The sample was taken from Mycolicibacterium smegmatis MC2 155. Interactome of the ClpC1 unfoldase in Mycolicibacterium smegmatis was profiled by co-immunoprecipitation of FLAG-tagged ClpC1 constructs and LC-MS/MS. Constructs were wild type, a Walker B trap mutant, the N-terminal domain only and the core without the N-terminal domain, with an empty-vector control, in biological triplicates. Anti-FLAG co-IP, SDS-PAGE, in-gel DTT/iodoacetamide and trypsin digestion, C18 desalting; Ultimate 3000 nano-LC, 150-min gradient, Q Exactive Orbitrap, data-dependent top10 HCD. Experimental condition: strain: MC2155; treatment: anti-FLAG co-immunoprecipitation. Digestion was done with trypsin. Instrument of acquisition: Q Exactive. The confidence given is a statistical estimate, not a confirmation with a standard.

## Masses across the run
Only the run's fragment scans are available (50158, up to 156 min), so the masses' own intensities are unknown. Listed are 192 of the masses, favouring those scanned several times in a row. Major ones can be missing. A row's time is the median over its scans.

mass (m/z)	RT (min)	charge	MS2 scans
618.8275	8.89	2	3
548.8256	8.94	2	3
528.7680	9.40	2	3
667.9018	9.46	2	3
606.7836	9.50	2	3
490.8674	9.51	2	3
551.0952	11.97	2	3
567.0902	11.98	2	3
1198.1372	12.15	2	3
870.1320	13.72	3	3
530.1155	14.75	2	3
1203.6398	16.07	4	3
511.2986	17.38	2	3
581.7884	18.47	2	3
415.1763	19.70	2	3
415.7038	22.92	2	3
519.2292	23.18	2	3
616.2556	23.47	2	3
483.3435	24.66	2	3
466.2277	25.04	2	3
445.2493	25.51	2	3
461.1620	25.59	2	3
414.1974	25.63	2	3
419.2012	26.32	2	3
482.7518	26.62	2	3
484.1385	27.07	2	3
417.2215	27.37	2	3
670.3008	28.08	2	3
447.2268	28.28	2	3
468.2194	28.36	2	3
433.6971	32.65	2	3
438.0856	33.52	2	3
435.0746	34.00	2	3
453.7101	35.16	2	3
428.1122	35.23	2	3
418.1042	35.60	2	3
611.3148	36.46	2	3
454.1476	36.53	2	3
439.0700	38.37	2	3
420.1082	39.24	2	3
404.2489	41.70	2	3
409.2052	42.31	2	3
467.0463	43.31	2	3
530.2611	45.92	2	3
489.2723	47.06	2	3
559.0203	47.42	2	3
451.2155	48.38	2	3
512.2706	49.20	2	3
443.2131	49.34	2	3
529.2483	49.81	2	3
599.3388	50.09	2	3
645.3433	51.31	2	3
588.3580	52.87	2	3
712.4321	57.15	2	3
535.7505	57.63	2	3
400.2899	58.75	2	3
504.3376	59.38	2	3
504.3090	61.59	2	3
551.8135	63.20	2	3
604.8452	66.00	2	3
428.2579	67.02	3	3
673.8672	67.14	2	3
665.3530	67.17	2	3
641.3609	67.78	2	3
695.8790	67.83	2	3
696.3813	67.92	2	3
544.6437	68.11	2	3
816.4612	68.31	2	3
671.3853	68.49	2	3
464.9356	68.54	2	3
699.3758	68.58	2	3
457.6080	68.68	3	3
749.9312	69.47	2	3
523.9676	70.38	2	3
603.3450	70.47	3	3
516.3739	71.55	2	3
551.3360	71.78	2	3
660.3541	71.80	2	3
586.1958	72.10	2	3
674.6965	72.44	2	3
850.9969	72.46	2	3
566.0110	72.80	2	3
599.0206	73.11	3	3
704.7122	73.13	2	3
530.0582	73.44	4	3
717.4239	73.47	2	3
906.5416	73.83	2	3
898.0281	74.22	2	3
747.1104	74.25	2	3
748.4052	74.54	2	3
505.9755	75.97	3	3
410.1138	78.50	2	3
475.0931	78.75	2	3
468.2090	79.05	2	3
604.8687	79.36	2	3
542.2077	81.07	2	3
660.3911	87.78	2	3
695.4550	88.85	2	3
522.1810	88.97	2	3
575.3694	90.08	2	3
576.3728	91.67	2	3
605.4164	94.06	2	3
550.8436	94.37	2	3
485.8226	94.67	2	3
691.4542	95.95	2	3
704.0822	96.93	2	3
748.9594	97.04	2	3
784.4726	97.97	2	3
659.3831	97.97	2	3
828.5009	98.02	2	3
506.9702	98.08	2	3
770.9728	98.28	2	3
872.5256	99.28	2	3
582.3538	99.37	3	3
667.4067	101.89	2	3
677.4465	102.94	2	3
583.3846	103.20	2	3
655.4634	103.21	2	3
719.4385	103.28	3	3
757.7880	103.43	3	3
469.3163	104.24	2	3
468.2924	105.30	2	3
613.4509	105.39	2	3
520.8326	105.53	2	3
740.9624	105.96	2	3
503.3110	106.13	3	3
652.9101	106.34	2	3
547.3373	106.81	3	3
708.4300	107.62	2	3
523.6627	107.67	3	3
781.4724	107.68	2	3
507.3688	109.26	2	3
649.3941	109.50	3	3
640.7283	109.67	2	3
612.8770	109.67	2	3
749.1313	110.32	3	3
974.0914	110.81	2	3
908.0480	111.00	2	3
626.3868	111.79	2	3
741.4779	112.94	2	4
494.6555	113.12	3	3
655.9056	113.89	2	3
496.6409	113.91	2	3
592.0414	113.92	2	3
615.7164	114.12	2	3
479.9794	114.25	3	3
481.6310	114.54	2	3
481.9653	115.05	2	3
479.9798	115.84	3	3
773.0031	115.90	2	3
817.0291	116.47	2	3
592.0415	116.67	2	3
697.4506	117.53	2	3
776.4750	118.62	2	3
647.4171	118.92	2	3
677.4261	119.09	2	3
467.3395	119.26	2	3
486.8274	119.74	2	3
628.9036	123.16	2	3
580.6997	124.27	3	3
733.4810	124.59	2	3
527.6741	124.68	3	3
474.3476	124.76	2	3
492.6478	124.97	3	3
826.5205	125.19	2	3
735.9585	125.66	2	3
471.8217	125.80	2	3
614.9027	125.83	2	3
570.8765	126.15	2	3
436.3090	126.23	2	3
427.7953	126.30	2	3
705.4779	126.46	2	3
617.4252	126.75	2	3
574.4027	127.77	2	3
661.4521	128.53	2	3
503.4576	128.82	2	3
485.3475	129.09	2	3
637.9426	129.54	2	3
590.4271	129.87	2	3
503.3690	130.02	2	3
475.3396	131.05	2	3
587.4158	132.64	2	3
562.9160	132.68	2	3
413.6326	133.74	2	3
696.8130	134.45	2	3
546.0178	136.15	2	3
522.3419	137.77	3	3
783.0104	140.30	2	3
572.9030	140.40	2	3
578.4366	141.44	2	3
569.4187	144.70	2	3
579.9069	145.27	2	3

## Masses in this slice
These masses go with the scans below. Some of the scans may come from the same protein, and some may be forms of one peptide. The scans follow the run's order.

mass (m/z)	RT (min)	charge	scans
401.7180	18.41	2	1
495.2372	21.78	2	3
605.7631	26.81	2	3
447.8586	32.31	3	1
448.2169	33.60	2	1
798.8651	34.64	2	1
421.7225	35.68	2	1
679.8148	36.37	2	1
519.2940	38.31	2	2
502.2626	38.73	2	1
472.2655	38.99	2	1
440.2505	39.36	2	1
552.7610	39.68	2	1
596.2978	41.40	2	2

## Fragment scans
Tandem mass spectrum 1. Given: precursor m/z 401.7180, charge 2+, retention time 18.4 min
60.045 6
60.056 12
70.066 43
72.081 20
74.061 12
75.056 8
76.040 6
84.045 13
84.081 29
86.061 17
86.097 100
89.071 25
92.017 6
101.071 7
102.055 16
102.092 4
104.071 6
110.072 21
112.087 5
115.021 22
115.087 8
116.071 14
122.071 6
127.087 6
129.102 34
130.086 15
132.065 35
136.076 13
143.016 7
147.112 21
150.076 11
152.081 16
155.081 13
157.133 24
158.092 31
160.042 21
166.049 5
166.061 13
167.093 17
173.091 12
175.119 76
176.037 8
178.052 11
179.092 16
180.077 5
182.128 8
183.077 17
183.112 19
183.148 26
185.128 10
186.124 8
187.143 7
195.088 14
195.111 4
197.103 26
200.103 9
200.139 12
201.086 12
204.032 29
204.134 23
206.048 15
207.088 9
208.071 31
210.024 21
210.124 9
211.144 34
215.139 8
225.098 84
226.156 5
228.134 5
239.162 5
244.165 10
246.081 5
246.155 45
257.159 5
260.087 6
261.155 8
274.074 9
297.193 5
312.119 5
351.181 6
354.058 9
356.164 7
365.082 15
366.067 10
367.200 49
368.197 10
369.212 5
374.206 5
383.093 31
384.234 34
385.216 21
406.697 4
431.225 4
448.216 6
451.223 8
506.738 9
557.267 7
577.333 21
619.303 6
Candidates:
- SHPLYGK picked at isotope +1, 85%
Protein: Small ribosomal subunit protein uS17 (rpsQ, A0QSE0)
What each peak is: a1 60.045 | imm. P 70.066 | imm. K-17 84.081 | imm. L/I 86.097 | imm. H 110.072 | y1-18 129.102 | y1-17 130.086 | imm. Y 136.076 | y1 147.112 | y2-18 186.124 | a2 197.103 | y2 204.134 | b2-18 207.088 | b2 225.098 | y3 367.200 | int. PLY 374.206 | int. PLYG 431.225 | y5 577.333

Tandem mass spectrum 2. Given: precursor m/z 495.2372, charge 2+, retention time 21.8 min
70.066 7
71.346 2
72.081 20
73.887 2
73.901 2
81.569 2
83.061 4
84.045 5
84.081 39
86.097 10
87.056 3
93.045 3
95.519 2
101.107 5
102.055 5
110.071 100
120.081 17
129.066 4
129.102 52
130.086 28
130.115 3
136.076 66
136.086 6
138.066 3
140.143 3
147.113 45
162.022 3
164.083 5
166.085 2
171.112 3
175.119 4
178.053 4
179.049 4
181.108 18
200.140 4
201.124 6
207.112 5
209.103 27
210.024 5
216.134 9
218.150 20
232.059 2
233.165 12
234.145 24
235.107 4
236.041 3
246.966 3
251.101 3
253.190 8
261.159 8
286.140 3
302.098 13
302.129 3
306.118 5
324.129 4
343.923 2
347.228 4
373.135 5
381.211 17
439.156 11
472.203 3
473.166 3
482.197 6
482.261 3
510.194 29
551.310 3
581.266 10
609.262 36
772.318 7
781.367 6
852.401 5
Candidates:
- HADDAVYAK, 99%
Protein: Glutamate-1-semialdehyde 2,1-aminomutase (hemL, A0QR33)
What each peak is: imm. V 72.081 | imm. K-17 84.081 | imm. K 101.107 | imm. H 110.071 | y1-18 129.102 | y1-17 130.086 | imm. Y 136.076 | y1 147.113 | int. AV 171.112 | a2 181.108 | y2-18 200.140 | y2-17 201.124 | int. YA-28 207.112 | b2 209.103 | y2 218.150 | int. YA 235.107 | int. DAV 286.140 | int. ADD 302.098 | b3-18 306.118 | b3 324.129 | int. ADDA 373.135 | y3 381.211 | b4 439.156 | a5 482.197 | b5 510.194 | y5 551.310 | a6 581.266 | b6 609.262 | b7 772.318 | y7 781.367 | y8 852.401

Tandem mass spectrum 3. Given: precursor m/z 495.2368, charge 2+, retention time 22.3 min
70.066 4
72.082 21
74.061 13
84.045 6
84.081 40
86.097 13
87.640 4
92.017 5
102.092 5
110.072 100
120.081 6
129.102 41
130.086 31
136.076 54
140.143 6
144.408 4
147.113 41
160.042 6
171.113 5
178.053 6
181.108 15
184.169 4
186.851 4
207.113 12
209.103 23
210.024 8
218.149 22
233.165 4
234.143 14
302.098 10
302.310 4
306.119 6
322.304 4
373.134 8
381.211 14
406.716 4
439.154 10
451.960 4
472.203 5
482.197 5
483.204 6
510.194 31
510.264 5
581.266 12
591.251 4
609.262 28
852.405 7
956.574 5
The same precursor as scan 2. Recurring here: scan 2's b2, b4, b5, b6, y1, y2, y3 and y8.
Candidates:
- HADDAVYAK, 99%
Protein: Glutamate-1-semialdehyde 2,1-aminomutase (hemL, A0QR33)
What each peak is: imm. V 72.082 | imm. K-17 84.081 | imm. H 110.072 | y1-18 129.102 | y1-17 130.086 | imm. Y 136.076 | y1 147.113 | int. AV 171.113 | a2 181.108 | b2 209.103 | y2 218.149 | int. ADD 302.098 | b3-18 306.119 | int. ADDA 373.134 | y3 381.211 | b4 439.154 | a5 482.197 | b5 510.194 | a6 581.266 | b6-18 591.251 | b6 609.262 | y8 852.405

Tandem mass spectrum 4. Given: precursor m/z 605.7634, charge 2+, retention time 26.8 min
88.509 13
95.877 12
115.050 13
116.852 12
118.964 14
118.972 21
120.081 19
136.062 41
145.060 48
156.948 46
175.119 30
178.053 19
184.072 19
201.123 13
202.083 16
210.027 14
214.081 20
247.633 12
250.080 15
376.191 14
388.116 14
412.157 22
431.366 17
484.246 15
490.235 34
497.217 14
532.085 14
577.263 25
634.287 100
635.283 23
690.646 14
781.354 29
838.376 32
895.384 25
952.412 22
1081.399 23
Candidates:
- SGGGGGGFGSGGGGSR, 99%
Protein: Single-stranded DNA-binding protein (ssb, Q9AFI5)
What each peak is: int. GG 115.050 | imm. F 120.081 | b2 145.060 | y1 175.119 | b3-18 184.072 | b3 202.083 | y4 376.191 | b7-18 412.157 | y6 490.235 | y7 577.263 | y8 634.287 | y9 781.354 | y10 838.376 | y11 895.384 | y12 952.412

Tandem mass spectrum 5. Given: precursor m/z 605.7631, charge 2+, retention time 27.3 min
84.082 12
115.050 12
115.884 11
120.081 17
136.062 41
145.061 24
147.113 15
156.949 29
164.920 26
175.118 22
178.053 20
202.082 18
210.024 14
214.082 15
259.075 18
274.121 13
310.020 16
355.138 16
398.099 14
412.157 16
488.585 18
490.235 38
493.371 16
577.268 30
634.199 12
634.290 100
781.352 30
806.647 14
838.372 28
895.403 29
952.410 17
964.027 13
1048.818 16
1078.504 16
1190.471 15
The same precursor as scan 4. Recurring here: scan 4's y1, y6, y7, y8, y9, y10, y11 and y12.
Candidates:
- SGGGGGGFGSGGGGSR, 99%
Protein: Single-stranded DNA-binding protein (ssb, Q9AFI5)
What each peak is: int. GG 115.050 | imm. F 120.081 | b2 145.061 | y1 175.118 | b3 202.082 | b6-18 355.138 | b7-18 412.157 | y6 490.235 | y7 577.268 | y8 634.290 | y9 781.352 | y10 838.372 | y11 895.403 | y12 952.410

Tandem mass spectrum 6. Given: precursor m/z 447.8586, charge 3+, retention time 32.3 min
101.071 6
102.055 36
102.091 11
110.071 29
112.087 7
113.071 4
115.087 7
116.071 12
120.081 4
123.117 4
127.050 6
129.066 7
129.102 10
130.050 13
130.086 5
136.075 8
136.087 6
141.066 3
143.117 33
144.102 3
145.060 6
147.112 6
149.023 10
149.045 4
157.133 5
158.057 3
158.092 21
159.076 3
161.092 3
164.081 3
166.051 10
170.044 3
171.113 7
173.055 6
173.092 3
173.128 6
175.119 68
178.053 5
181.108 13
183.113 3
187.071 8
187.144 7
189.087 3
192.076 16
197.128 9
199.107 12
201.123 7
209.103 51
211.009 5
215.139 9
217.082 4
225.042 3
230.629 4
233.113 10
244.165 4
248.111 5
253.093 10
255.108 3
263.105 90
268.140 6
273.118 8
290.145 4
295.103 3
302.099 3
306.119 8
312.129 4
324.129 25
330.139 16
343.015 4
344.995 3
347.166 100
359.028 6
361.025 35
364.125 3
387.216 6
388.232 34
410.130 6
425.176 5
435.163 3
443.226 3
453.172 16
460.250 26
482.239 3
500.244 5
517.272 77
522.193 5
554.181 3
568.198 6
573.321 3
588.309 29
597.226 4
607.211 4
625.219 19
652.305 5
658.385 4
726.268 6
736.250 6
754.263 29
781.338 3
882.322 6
Candidates:
- AHDEN(deam)GEAGIGDR, 99%
Protein: Small ribosomal subunit protein uS17 (rpsQ, A0QSE0)
What each peak is: int. AG-28 101.071 | imm. E 102.055 | imm. H 110.071 | imm. R-17 112.087 | int. AG 129.066 | int. GI-28 143.117 | int. N(deam)G-28 145.060 | y1-17 158.092 | int. GE-28 159.076 | int. GI 171.113 | int. N(deam)G 173.055 | y1 175.119 | a2 181.108 | int. GE 187.071 | b2 209.103 | y4(2+) 230.629 | int. HD 253.093 | y2-17 273.118 | y2 290.145 | int. EN(deam)G 302.099 | b3-18 306.119 | b3 324.129 | y3-17 330.139 | y3 347.166 | a4 425.176 | b4-18 435.163 | y4-17 443.226 | b4 453.172 | y4 460.250 | y5-17 500.244 | y5 517.272 | b5 568.198 | y6 588.309 | a6 597.226 | b6-18 607.211 | b6 625.219 | a7 726.268 | b7-18 736.250 | b7 754.263 | b9 882.322

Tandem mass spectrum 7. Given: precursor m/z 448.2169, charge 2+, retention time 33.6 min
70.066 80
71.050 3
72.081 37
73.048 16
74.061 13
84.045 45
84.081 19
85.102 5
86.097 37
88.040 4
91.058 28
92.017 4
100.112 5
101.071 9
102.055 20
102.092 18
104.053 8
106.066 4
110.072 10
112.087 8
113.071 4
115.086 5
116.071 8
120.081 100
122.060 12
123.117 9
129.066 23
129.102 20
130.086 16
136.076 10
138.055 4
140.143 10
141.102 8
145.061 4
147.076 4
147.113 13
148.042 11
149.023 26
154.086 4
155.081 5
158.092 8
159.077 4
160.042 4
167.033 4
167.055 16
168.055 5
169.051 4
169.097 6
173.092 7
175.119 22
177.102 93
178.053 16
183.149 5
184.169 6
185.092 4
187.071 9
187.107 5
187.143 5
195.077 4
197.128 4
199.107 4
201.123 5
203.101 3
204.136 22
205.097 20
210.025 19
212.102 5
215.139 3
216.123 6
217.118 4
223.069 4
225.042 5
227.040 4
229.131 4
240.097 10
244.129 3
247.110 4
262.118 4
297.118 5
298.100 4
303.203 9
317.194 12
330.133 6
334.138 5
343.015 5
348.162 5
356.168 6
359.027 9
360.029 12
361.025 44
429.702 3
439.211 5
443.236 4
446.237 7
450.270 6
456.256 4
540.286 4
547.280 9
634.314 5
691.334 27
Candidates:
- GFGSTEAAR, 98%
Protein: Hydrogenase-2, large subunit (hybC, A0QUM7)
What each peak is: imm. T 74.061 | imm. E-18 84.045 | imm. E 102.055 | imm. R-17 112.087 | imm. F 120.081 | y1-17 158.092 | y1 175.119 | a2 177.102 | b2 205.097 | y2-17 229.131 | b3 262.118 | y3 317.194 | precursor-18(2+) 439.211 | y4 446.237 | y5 547.280 | y6 634.314 | y7 691.334

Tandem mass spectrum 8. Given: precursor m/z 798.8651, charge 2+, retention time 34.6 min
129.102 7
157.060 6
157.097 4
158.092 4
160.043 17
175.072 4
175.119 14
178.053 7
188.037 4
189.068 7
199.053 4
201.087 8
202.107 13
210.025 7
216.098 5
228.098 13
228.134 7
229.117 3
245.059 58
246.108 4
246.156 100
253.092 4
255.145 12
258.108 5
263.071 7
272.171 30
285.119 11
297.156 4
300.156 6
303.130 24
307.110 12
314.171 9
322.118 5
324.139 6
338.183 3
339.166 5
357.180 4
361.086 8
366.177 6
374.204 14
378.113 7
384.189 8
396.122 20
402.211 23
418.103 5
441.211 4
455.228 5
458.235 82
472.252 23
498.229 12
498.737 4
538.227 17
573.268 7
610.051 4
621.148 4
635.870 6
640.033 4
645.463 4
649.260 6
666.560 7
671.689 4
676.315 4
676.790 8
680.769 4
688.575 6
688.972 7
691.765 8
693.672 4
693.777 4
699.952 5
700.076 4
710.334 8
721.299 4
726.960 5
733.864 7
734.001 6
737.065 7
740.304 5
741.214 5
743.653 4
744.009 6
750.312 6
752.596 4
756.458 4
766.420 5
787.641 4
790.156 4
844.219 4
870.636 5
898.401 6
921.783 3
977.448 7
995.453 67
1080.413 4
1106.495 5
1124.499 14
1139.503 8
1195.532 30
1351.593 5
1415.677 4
Candidates:
- SSAGVAEPTSHDPDAR, 99%
Protein: Tryptophan synthase beta chain (trpB, I7G1G4)
What each peak is: int. GV-28 129.102 | b2-18 157.060 | int. GV 157.097 | y1-17 158.092 | b2 175.072 | y1 175.119 | int. AE 201.087 | int. SAG 216.098 | b3-18 228.098 | int. AGV 228.134 | b3 246.108 | y2 246.156 | int. HD 253.092 | b4-18 285.119 | int. VAE 300.156 | b4 303.130 | int. GVAE 357.180 | b5-18 384.189 | y4-17 441.211 | b6-18 455.228 | y4 458.235 | y9(2+) 498.229 | int. PTSHD 538.227 | y5 573.268 | y13(2+) 676.315 | y8 898.401 | y9-18 977.448 | y9 995.453 | y10-18 1106.495 | y10 1124.499 | b12 1139.503 | y11 1195.532

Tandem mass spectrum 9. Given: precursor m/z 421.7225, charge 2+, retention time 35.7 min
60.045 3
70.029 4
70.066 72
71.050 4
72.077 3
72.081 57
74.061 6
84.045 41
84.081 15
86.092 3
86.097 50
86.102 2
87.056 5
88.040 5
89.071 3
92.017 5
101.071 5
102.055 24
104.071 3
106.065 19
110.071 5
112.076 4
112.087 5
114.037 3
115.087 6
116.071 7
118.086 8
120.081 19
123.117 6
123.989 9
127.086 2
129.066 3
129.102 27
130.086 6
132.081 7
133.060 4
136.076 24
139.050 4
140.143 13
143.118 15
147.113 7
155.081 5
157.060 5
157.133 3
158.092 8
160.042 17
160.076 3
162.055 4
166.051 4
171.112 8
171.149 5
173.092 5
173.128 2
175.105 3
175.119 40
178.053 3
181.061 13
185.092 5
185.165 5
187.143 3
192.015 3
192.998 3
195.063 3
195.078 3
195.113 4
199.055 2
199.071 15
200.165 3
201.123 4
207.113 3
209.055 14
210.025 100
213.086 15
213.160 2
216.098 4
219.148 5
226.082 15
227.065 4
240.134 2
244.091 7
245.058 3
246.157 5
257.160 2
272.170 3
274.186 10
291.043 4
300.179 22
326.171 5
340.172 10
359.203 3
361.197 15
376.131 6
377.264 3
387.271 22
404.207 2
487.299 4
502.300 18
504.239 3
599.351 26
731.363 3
Candidates:
- ENPDIVR, 95%
Protein: Serine--tRNA ligase (serS, A0R638)
What each peak is: imm. P 70.066 | imm. V 72.081 | imm. E-18 84.045 | imm. L/I 86.097 | imm. N 87.056 | imm. D 88.040 | a1 102.055 | imm. R-17 112.087 | y1-17 158.092 | y1 175.119 | a2 216.098 | b2-18 226.082 | b2-17 227.065 | b2 244.091 | y2-17 257.160 | y2 274.186 | y5(2+) 300.179 | int. PDI 326.171 | y3 387.271 | y4 502.300 | y5 599.351

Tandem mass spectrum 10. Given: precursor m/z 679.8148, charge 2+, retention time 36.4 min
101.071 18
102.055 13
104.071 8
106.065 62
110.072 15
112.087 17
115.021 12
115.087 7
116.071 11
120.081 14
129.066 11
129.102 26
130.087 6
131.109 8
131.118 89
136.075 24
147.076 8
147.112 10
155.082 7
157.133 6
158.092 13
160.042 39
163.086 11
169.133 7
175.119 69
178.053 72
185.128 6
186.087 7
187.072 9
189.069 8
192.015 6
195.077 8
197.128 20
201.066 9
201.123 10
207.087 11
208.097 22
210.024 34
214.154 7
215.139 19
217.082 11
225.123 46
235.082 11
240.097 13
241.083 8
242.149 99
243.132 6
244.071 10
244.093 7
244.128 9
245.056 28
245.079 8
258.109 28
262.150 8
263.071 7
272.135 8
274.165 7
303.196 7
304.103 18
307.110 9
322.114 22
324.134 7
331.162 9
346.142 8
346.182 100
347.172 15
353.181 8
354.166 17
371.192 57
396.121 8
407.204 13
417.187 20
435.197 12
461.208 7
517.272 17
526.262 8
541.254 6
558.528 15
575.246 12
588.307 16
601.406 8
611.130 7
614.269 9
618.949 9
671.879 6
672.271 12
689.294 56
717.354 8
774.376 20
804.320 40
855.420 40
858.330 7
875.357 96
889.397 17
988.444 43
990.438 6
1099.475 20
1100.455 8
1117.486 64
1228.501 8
Candidates:
- LQEIADNNDGNR, 90%
Protein: Hydrolase (MSMEG_0806, A0QQM2)
What each peak is: imm. Q 101.071 | imm. E 102.055 | imm. R-17 112.087 | int. IA-28 157.133 | y1-17 158.092 | y1 175.119 | int. IA 185.128 | int. AD 187.072 | a2 214.154 | int. EI-28 215.139 | b2-17 225.123 | int. QE-18 240.097 | b2 242.149 | int. EI 243.132 | int. QE 258.109 | y2-17 272.135 | y3 346.182 | b3-18 353.181 | b3-17 354.166 | b3 371.192 | y4 461.208 | y5 575.246 | y11-18(2+) 614.269 | y6-17 672.271 | y6 689.294 | y7 804.320 | y8-17 858.330 | y8 875.357 | y9 988.444 | y10-18 1099.475 | y10-17 1100.455 | y10 1117.486

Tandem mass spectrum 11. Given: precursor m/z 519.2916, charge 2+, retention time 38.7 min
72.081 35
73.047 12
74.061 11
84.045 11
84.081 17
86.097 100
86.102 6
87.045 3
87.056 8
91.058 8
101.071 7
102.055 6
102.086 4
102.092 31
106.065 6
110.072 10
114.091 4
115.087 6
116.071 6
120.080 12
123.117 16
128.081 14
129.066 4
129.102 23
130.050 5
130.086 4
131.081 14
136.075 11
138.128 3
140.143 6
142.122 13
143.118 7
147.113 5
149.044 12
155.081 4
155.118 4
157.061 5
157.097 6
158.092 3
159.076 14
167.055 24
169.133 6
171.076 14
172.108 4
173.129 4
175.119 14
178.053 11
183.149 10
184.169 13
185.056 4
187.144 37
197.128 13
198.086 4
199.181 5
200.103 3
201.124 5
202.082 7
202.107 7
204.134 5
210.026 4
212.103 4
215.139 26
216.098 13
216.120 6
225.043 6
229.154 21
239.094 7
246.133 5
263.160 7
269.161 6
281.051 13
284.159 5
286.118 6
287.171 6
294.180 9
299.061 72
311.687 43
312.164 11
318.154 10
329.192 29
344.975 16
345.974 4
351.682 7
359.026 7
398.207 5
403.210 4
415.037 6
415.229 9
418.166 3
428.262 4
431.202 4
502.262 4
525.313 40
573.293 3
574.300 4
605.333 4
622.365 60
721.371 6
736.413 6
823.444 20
Candidates:
- ITSNPPVPGR, 99%
Protein: ErfK/YbiS/YcfS/YnhG family protein (MSMEI_0226, I7FVU1)
What each peak is: imm. V 72.081 | imm. T 74.061 | imm. L/I 86.097 | imm. N 87.056 | y1-17 158.092 | y1 175.119 | a2 187.144 | b2-18 197.128 | b2 215.139 | y5(2+) 263.160 | b3-18 284.159 | int. PPV 294.180 | y6(2+) 311.687 | y3-17 312.164 | y3 329.192 | b4-18 398.207 | y4 428.262 | y5 525.313 | y6-17 605.333 | y6 622.365 | y7 736.413 | y8 823.444

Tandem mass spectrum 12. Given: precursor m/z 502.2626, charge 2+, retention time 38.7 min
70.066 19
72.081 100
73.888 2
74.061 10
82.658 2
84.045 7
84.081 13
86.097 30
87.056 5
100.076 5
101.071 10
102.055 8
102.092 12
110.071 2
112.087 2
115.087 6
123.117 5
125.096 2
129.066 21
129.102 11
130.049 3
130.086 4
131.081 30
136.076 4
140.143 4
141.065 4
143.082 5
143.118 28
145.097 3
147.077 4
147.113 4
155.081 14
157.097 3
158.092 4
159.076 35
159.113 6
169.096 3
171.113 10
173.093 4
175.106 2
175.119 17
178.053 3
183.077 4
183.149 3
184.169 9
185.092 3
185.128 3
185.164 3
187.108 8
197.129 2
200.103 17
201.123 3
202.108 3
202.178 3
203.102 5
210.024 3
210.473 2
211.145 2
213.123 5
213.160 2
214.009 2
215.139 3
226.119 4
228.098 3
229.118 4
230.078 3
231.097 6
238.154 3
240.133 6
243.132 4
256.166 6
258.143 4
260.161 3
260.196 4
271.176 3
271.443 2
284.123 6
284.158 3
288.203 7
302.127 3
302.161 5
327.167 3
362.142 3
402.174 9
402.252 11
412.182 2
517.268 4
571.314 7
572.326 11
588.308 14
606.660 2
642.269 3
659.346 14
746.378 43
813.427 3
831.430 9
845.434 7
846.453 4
Candidates:
- SAVSAADNLR, 99%
Protein: Serine--tRNA ligase (serS, A0R638)
What each peak is: imm. V 72.081 | imm. L/I 86.097 | imm. N 87.056 | imm. R-17 112.087 | int. AA-28 115.087 | a2 131.081 | b2-18 141.065 | int. AA 143.082 | int. AV-28 143.118 | y1-17 158.092 | b2 159.076 | int. VS-28 159.113 | int. VS-18 169.096 | int. AV 171.113 | y1 175.119 | int. VS 187.108 | int. DN 230.078 | b3-18 240.133 | b3 258.143 | y2-17 271.176 | y2 288.203 | b4-18 327.167 | y3 402.252 | y4 517.268 | y5 588.308 | y6 659.346 | y7 746.378 | y8 845.434

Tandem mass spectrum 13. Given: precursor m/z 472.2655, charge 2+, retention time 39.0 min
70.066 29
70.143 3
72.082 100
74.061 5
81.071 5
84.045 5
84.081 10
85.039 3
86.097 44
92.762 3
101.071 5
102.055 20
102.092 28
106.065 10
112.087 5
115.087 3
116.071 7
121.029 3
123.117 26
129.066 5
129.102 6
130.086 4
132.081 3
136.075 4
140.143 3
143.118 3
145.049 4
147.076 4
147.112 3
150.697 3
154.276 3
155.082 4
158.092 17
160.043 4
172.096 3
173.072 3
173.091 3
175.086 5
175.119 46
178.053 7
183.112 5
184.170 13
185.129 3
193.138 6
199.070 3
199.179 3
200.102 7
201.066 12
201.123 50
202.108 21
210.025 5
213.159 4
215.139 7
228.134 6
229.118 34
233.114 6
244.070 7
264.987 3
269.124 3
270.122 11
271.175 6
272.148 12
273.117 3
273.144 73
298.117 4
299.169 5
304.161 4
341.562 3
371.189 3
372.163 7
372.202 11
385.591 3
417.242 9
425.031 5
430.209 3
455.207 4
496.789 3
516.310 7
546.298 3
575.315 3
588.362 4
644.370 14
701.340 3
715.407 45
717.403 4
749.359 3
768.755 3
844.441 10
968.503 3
Candidates:
- VEAGAVIER, 99%
Protein: Nucleotidyl transferase (mpg1, I7G505)
What each peak is: imm. V 72.082 | imm. E-18 84.045 | imm. L/I 86.097 | int. AG-28 101.071 | imm. E 102.055 | imm. R-17 112.087 | int. AG 129.066 | y1-17 158.092 | y1 175.119 | int. AGA 200.102 | a2 201.123 | int. VI 213.159 | int. GAV 228.134 | b2 229.118 | int. AGAV 299.169 | y2 304.161 | y3 417.242 | y4 516.310 | y6 644.370 | y7 715.407 | y8 844.441

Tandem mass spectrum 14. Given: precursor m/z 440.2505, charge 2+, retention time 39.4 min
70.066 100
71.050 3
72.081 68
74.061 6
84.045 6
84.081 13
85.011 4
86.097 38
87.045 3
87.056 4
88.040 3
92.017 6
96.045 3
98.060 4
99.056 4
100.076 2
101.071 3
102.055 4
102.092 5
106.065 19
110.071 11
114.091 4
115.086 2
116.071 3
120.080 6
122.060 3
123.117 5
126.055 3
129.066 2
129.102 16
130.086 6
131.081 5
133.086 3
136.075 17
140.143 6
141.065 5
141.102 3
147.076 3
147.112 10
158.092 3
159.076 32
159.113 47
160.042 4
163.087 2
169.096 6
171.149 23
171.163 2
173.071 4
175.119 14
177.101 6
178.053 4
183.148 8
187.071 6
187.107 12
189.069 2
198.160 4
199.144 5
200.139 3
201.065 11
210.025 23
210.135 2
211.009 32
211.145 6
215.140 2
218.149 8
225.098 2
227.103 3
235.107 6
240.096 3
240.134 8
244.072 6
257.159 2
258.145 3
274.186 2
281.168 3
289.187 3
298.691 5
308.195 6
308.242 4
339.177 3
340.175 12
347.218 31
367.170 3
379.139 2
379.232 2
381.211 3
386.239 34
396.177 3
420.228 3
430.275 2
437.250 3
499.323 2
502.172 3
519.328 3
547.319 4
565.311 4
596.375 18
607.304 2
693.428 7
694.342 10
Candidates:
- DAPPLPAAK, 99%
Protein: ABC transporter ATP-binding protein (MSMEI_1911, I7FHY8)
What each peak is: imm. P 70.066 | imm. K-17 84.081 | imm. L/I 86.097 | a1 88.040 | y1-18 129.102 | y1-17 130.086 | y1 147.112 | a2 159.076 | b2 187.071 | y2-18 200.139 | y2 218.149 | int. PAA 240.134 | y3 289.187 | y6(2+) 298.691 | int. PPL 308.195 | y7(2+) 347.218 | int. APPL 379.232 | y4 386.239 | y5 499.323 | int. PPLPAA 547.319 | y6 596.375 | y7 693.428

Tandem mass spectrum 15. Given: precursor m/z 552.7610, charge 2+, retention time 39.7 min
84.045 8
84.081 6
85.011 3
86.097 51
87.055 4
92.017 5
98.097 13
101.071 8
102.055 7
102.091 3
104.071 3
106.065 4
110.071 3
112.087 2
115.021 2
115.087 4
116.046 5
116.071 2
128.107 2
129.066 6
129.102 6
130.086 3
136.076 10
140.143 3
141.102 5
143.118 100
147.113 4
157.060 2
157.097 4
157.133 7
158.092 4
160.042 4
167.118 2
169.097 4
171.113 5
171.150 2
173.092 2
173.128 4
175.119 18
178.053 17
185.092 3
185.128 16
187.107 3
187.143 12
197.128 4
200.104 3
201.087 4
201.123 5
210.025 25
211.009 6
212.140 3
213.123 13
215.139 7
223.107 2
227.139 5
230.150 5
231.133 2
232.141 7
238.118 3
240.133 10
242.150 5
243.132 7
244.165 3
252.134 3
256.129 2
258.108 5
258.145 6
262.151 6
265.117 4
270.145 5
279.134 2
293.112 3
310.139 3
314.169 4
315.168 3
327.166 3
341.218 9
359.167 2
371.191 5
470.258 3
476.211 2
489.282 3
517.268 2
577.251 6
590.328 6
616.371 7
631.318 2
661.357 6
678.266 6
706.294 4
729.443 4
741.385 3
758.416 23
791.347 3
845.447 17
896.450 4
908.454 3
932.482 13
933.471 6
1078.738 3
Candidates:
- LAELSDEDGR, 98%
Protein: D-erythrulose kinase (derK, A0QXE4)
What each peak is: imm. E-18 84.045 | imm. L/I 86.097 | imm. E 102.055 | imm. R-17 112.087 | a2 157.133 | y1-17 158.092 | b2-18 167.118 | y1 175.119 | b2 185.128 | y2 232.141 | b3 314.169 | y4 476.211 | y6 678.266 | y7 791.347

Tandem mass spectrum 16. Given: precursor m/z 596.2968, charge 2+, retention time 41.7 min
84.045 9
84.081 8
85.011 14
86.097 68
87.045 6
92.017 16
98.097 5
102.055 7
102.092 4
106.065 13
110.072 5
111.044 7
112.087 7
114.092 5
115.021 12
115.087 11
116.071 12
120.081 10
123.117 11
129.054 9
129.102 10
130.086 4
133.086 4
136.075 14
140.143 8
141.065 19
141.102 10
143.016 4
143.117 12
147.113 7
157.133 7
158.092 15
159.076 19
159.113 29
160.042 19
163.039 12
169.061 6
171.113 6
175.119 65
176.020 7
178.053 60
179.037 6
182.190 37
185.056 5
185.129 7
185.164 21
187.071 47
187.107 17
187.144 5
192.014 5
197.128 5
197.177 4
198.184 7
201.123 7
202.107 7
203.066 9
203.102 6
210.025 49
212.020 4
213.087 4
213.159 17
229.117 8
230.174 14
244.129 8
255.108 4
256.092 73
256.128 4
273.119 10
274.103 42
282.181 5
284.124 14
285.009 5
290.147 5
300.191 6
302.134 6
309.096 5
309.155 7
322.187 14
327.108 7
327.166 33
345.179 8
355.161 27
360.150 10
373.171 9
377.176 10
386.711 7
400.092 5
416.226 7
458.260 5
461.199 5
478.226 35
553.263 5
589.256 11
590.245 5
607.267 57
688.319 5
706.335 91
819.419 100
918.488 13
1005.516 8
Candidates:
- ADSVLVETSDR, 99%
Protein: Enoyl-CoA hydratase (MSMEG_4709, A0R1D1)
What each peak is: imm. E-18 84.045 | imm. L/I 86.097 | imm. E 102.055 | imm. R-17 112.087 | y1-17 158.092 | a2 159.076 | int. SV-28 159.113 | b2-18 169.061 | y1 175.119 | int. DS-18 185.056 | int. VL-28 185.164 | b2 187.071 | int. SV 187.107 | int. VE-28 201.123 | int. DS 203.066 | int. VL 213.159 | int. VE 229.117 | b3-18 256.092 | y2-17 273.119 | b3 274.103 | int. SVL-18 282.181 | int. DSV-18 284.124 | y2 290.147 | int. SVL 300.191 | int. DSV 302.134 | b4-18 355.161 | y3-17 360.150 | b4 373.171 | y3 377.176 | y4-17 461.199 | y4 478.226 | y5-18 589.256 | y5-17 590.245 | y5 607.267 | y6-18 688.319 | y6 706.335 | y7 819.419 | y8 918.488 | y9 1005.516

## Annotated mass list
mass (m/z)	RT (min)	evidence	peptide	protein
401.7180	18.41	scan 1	SHPLYGK picked at isotope +1	rpsQ
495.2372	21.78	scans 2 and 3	HADDAVYAK	hemL
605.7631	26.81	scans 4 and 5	SGGGGGGFGSGGGGSR	ssb
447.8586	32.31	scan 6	AHDEN(deam)GEAGIGDR	rpsQ
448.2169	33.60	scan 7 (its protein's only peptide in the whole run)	GFGSTEAAR	hybC (rests on one peptide)
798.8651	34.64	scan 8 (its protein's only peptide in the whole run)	SSAGVAEPTSHDPDAR	trpB (rests on one peptide)
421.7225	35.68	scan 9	ENPDIVR	serS
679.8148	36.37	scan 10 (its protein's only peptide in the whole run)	LQEIADNNDGNR	Hydrolase (A0QQM2) (rests on one peptide)
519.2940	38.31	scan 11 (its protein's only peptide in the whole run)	ITSNPPVPGR	ErfK/YbiS/YcfS/YnhG family protein (I7FVU1) (rests on one peptide)
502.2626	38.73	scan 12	SAVSAADNLR	serS
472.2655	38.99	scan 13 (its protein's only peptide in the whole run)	VEAGAVIER	mpg1 (rests on one peptide)
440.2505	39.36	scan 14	DAPPLPAAK	ABC transporter ATP-binding protein (I7FHY8)
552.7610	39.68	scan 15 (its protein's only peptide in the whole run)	LAELSDEDGR	derK (rests on one peptide)
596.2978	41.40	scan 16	ADSVLVETSDR	Enoyl-CoA hydratase (A0R1D1)

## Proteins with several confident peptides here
- Scans 1 and 6: 2 peptides of Small ribosomal subunit protein uS17 (rpsQ, A0QSE0). These scans cover residues 45-51 and 61-73 of its 98 residues.
- Scans 9 and 12: 2 peptides of Serine--tRNA ligase (serS, A0R638). These scans cover residues 9-15 and 40-49 of its 417 residues.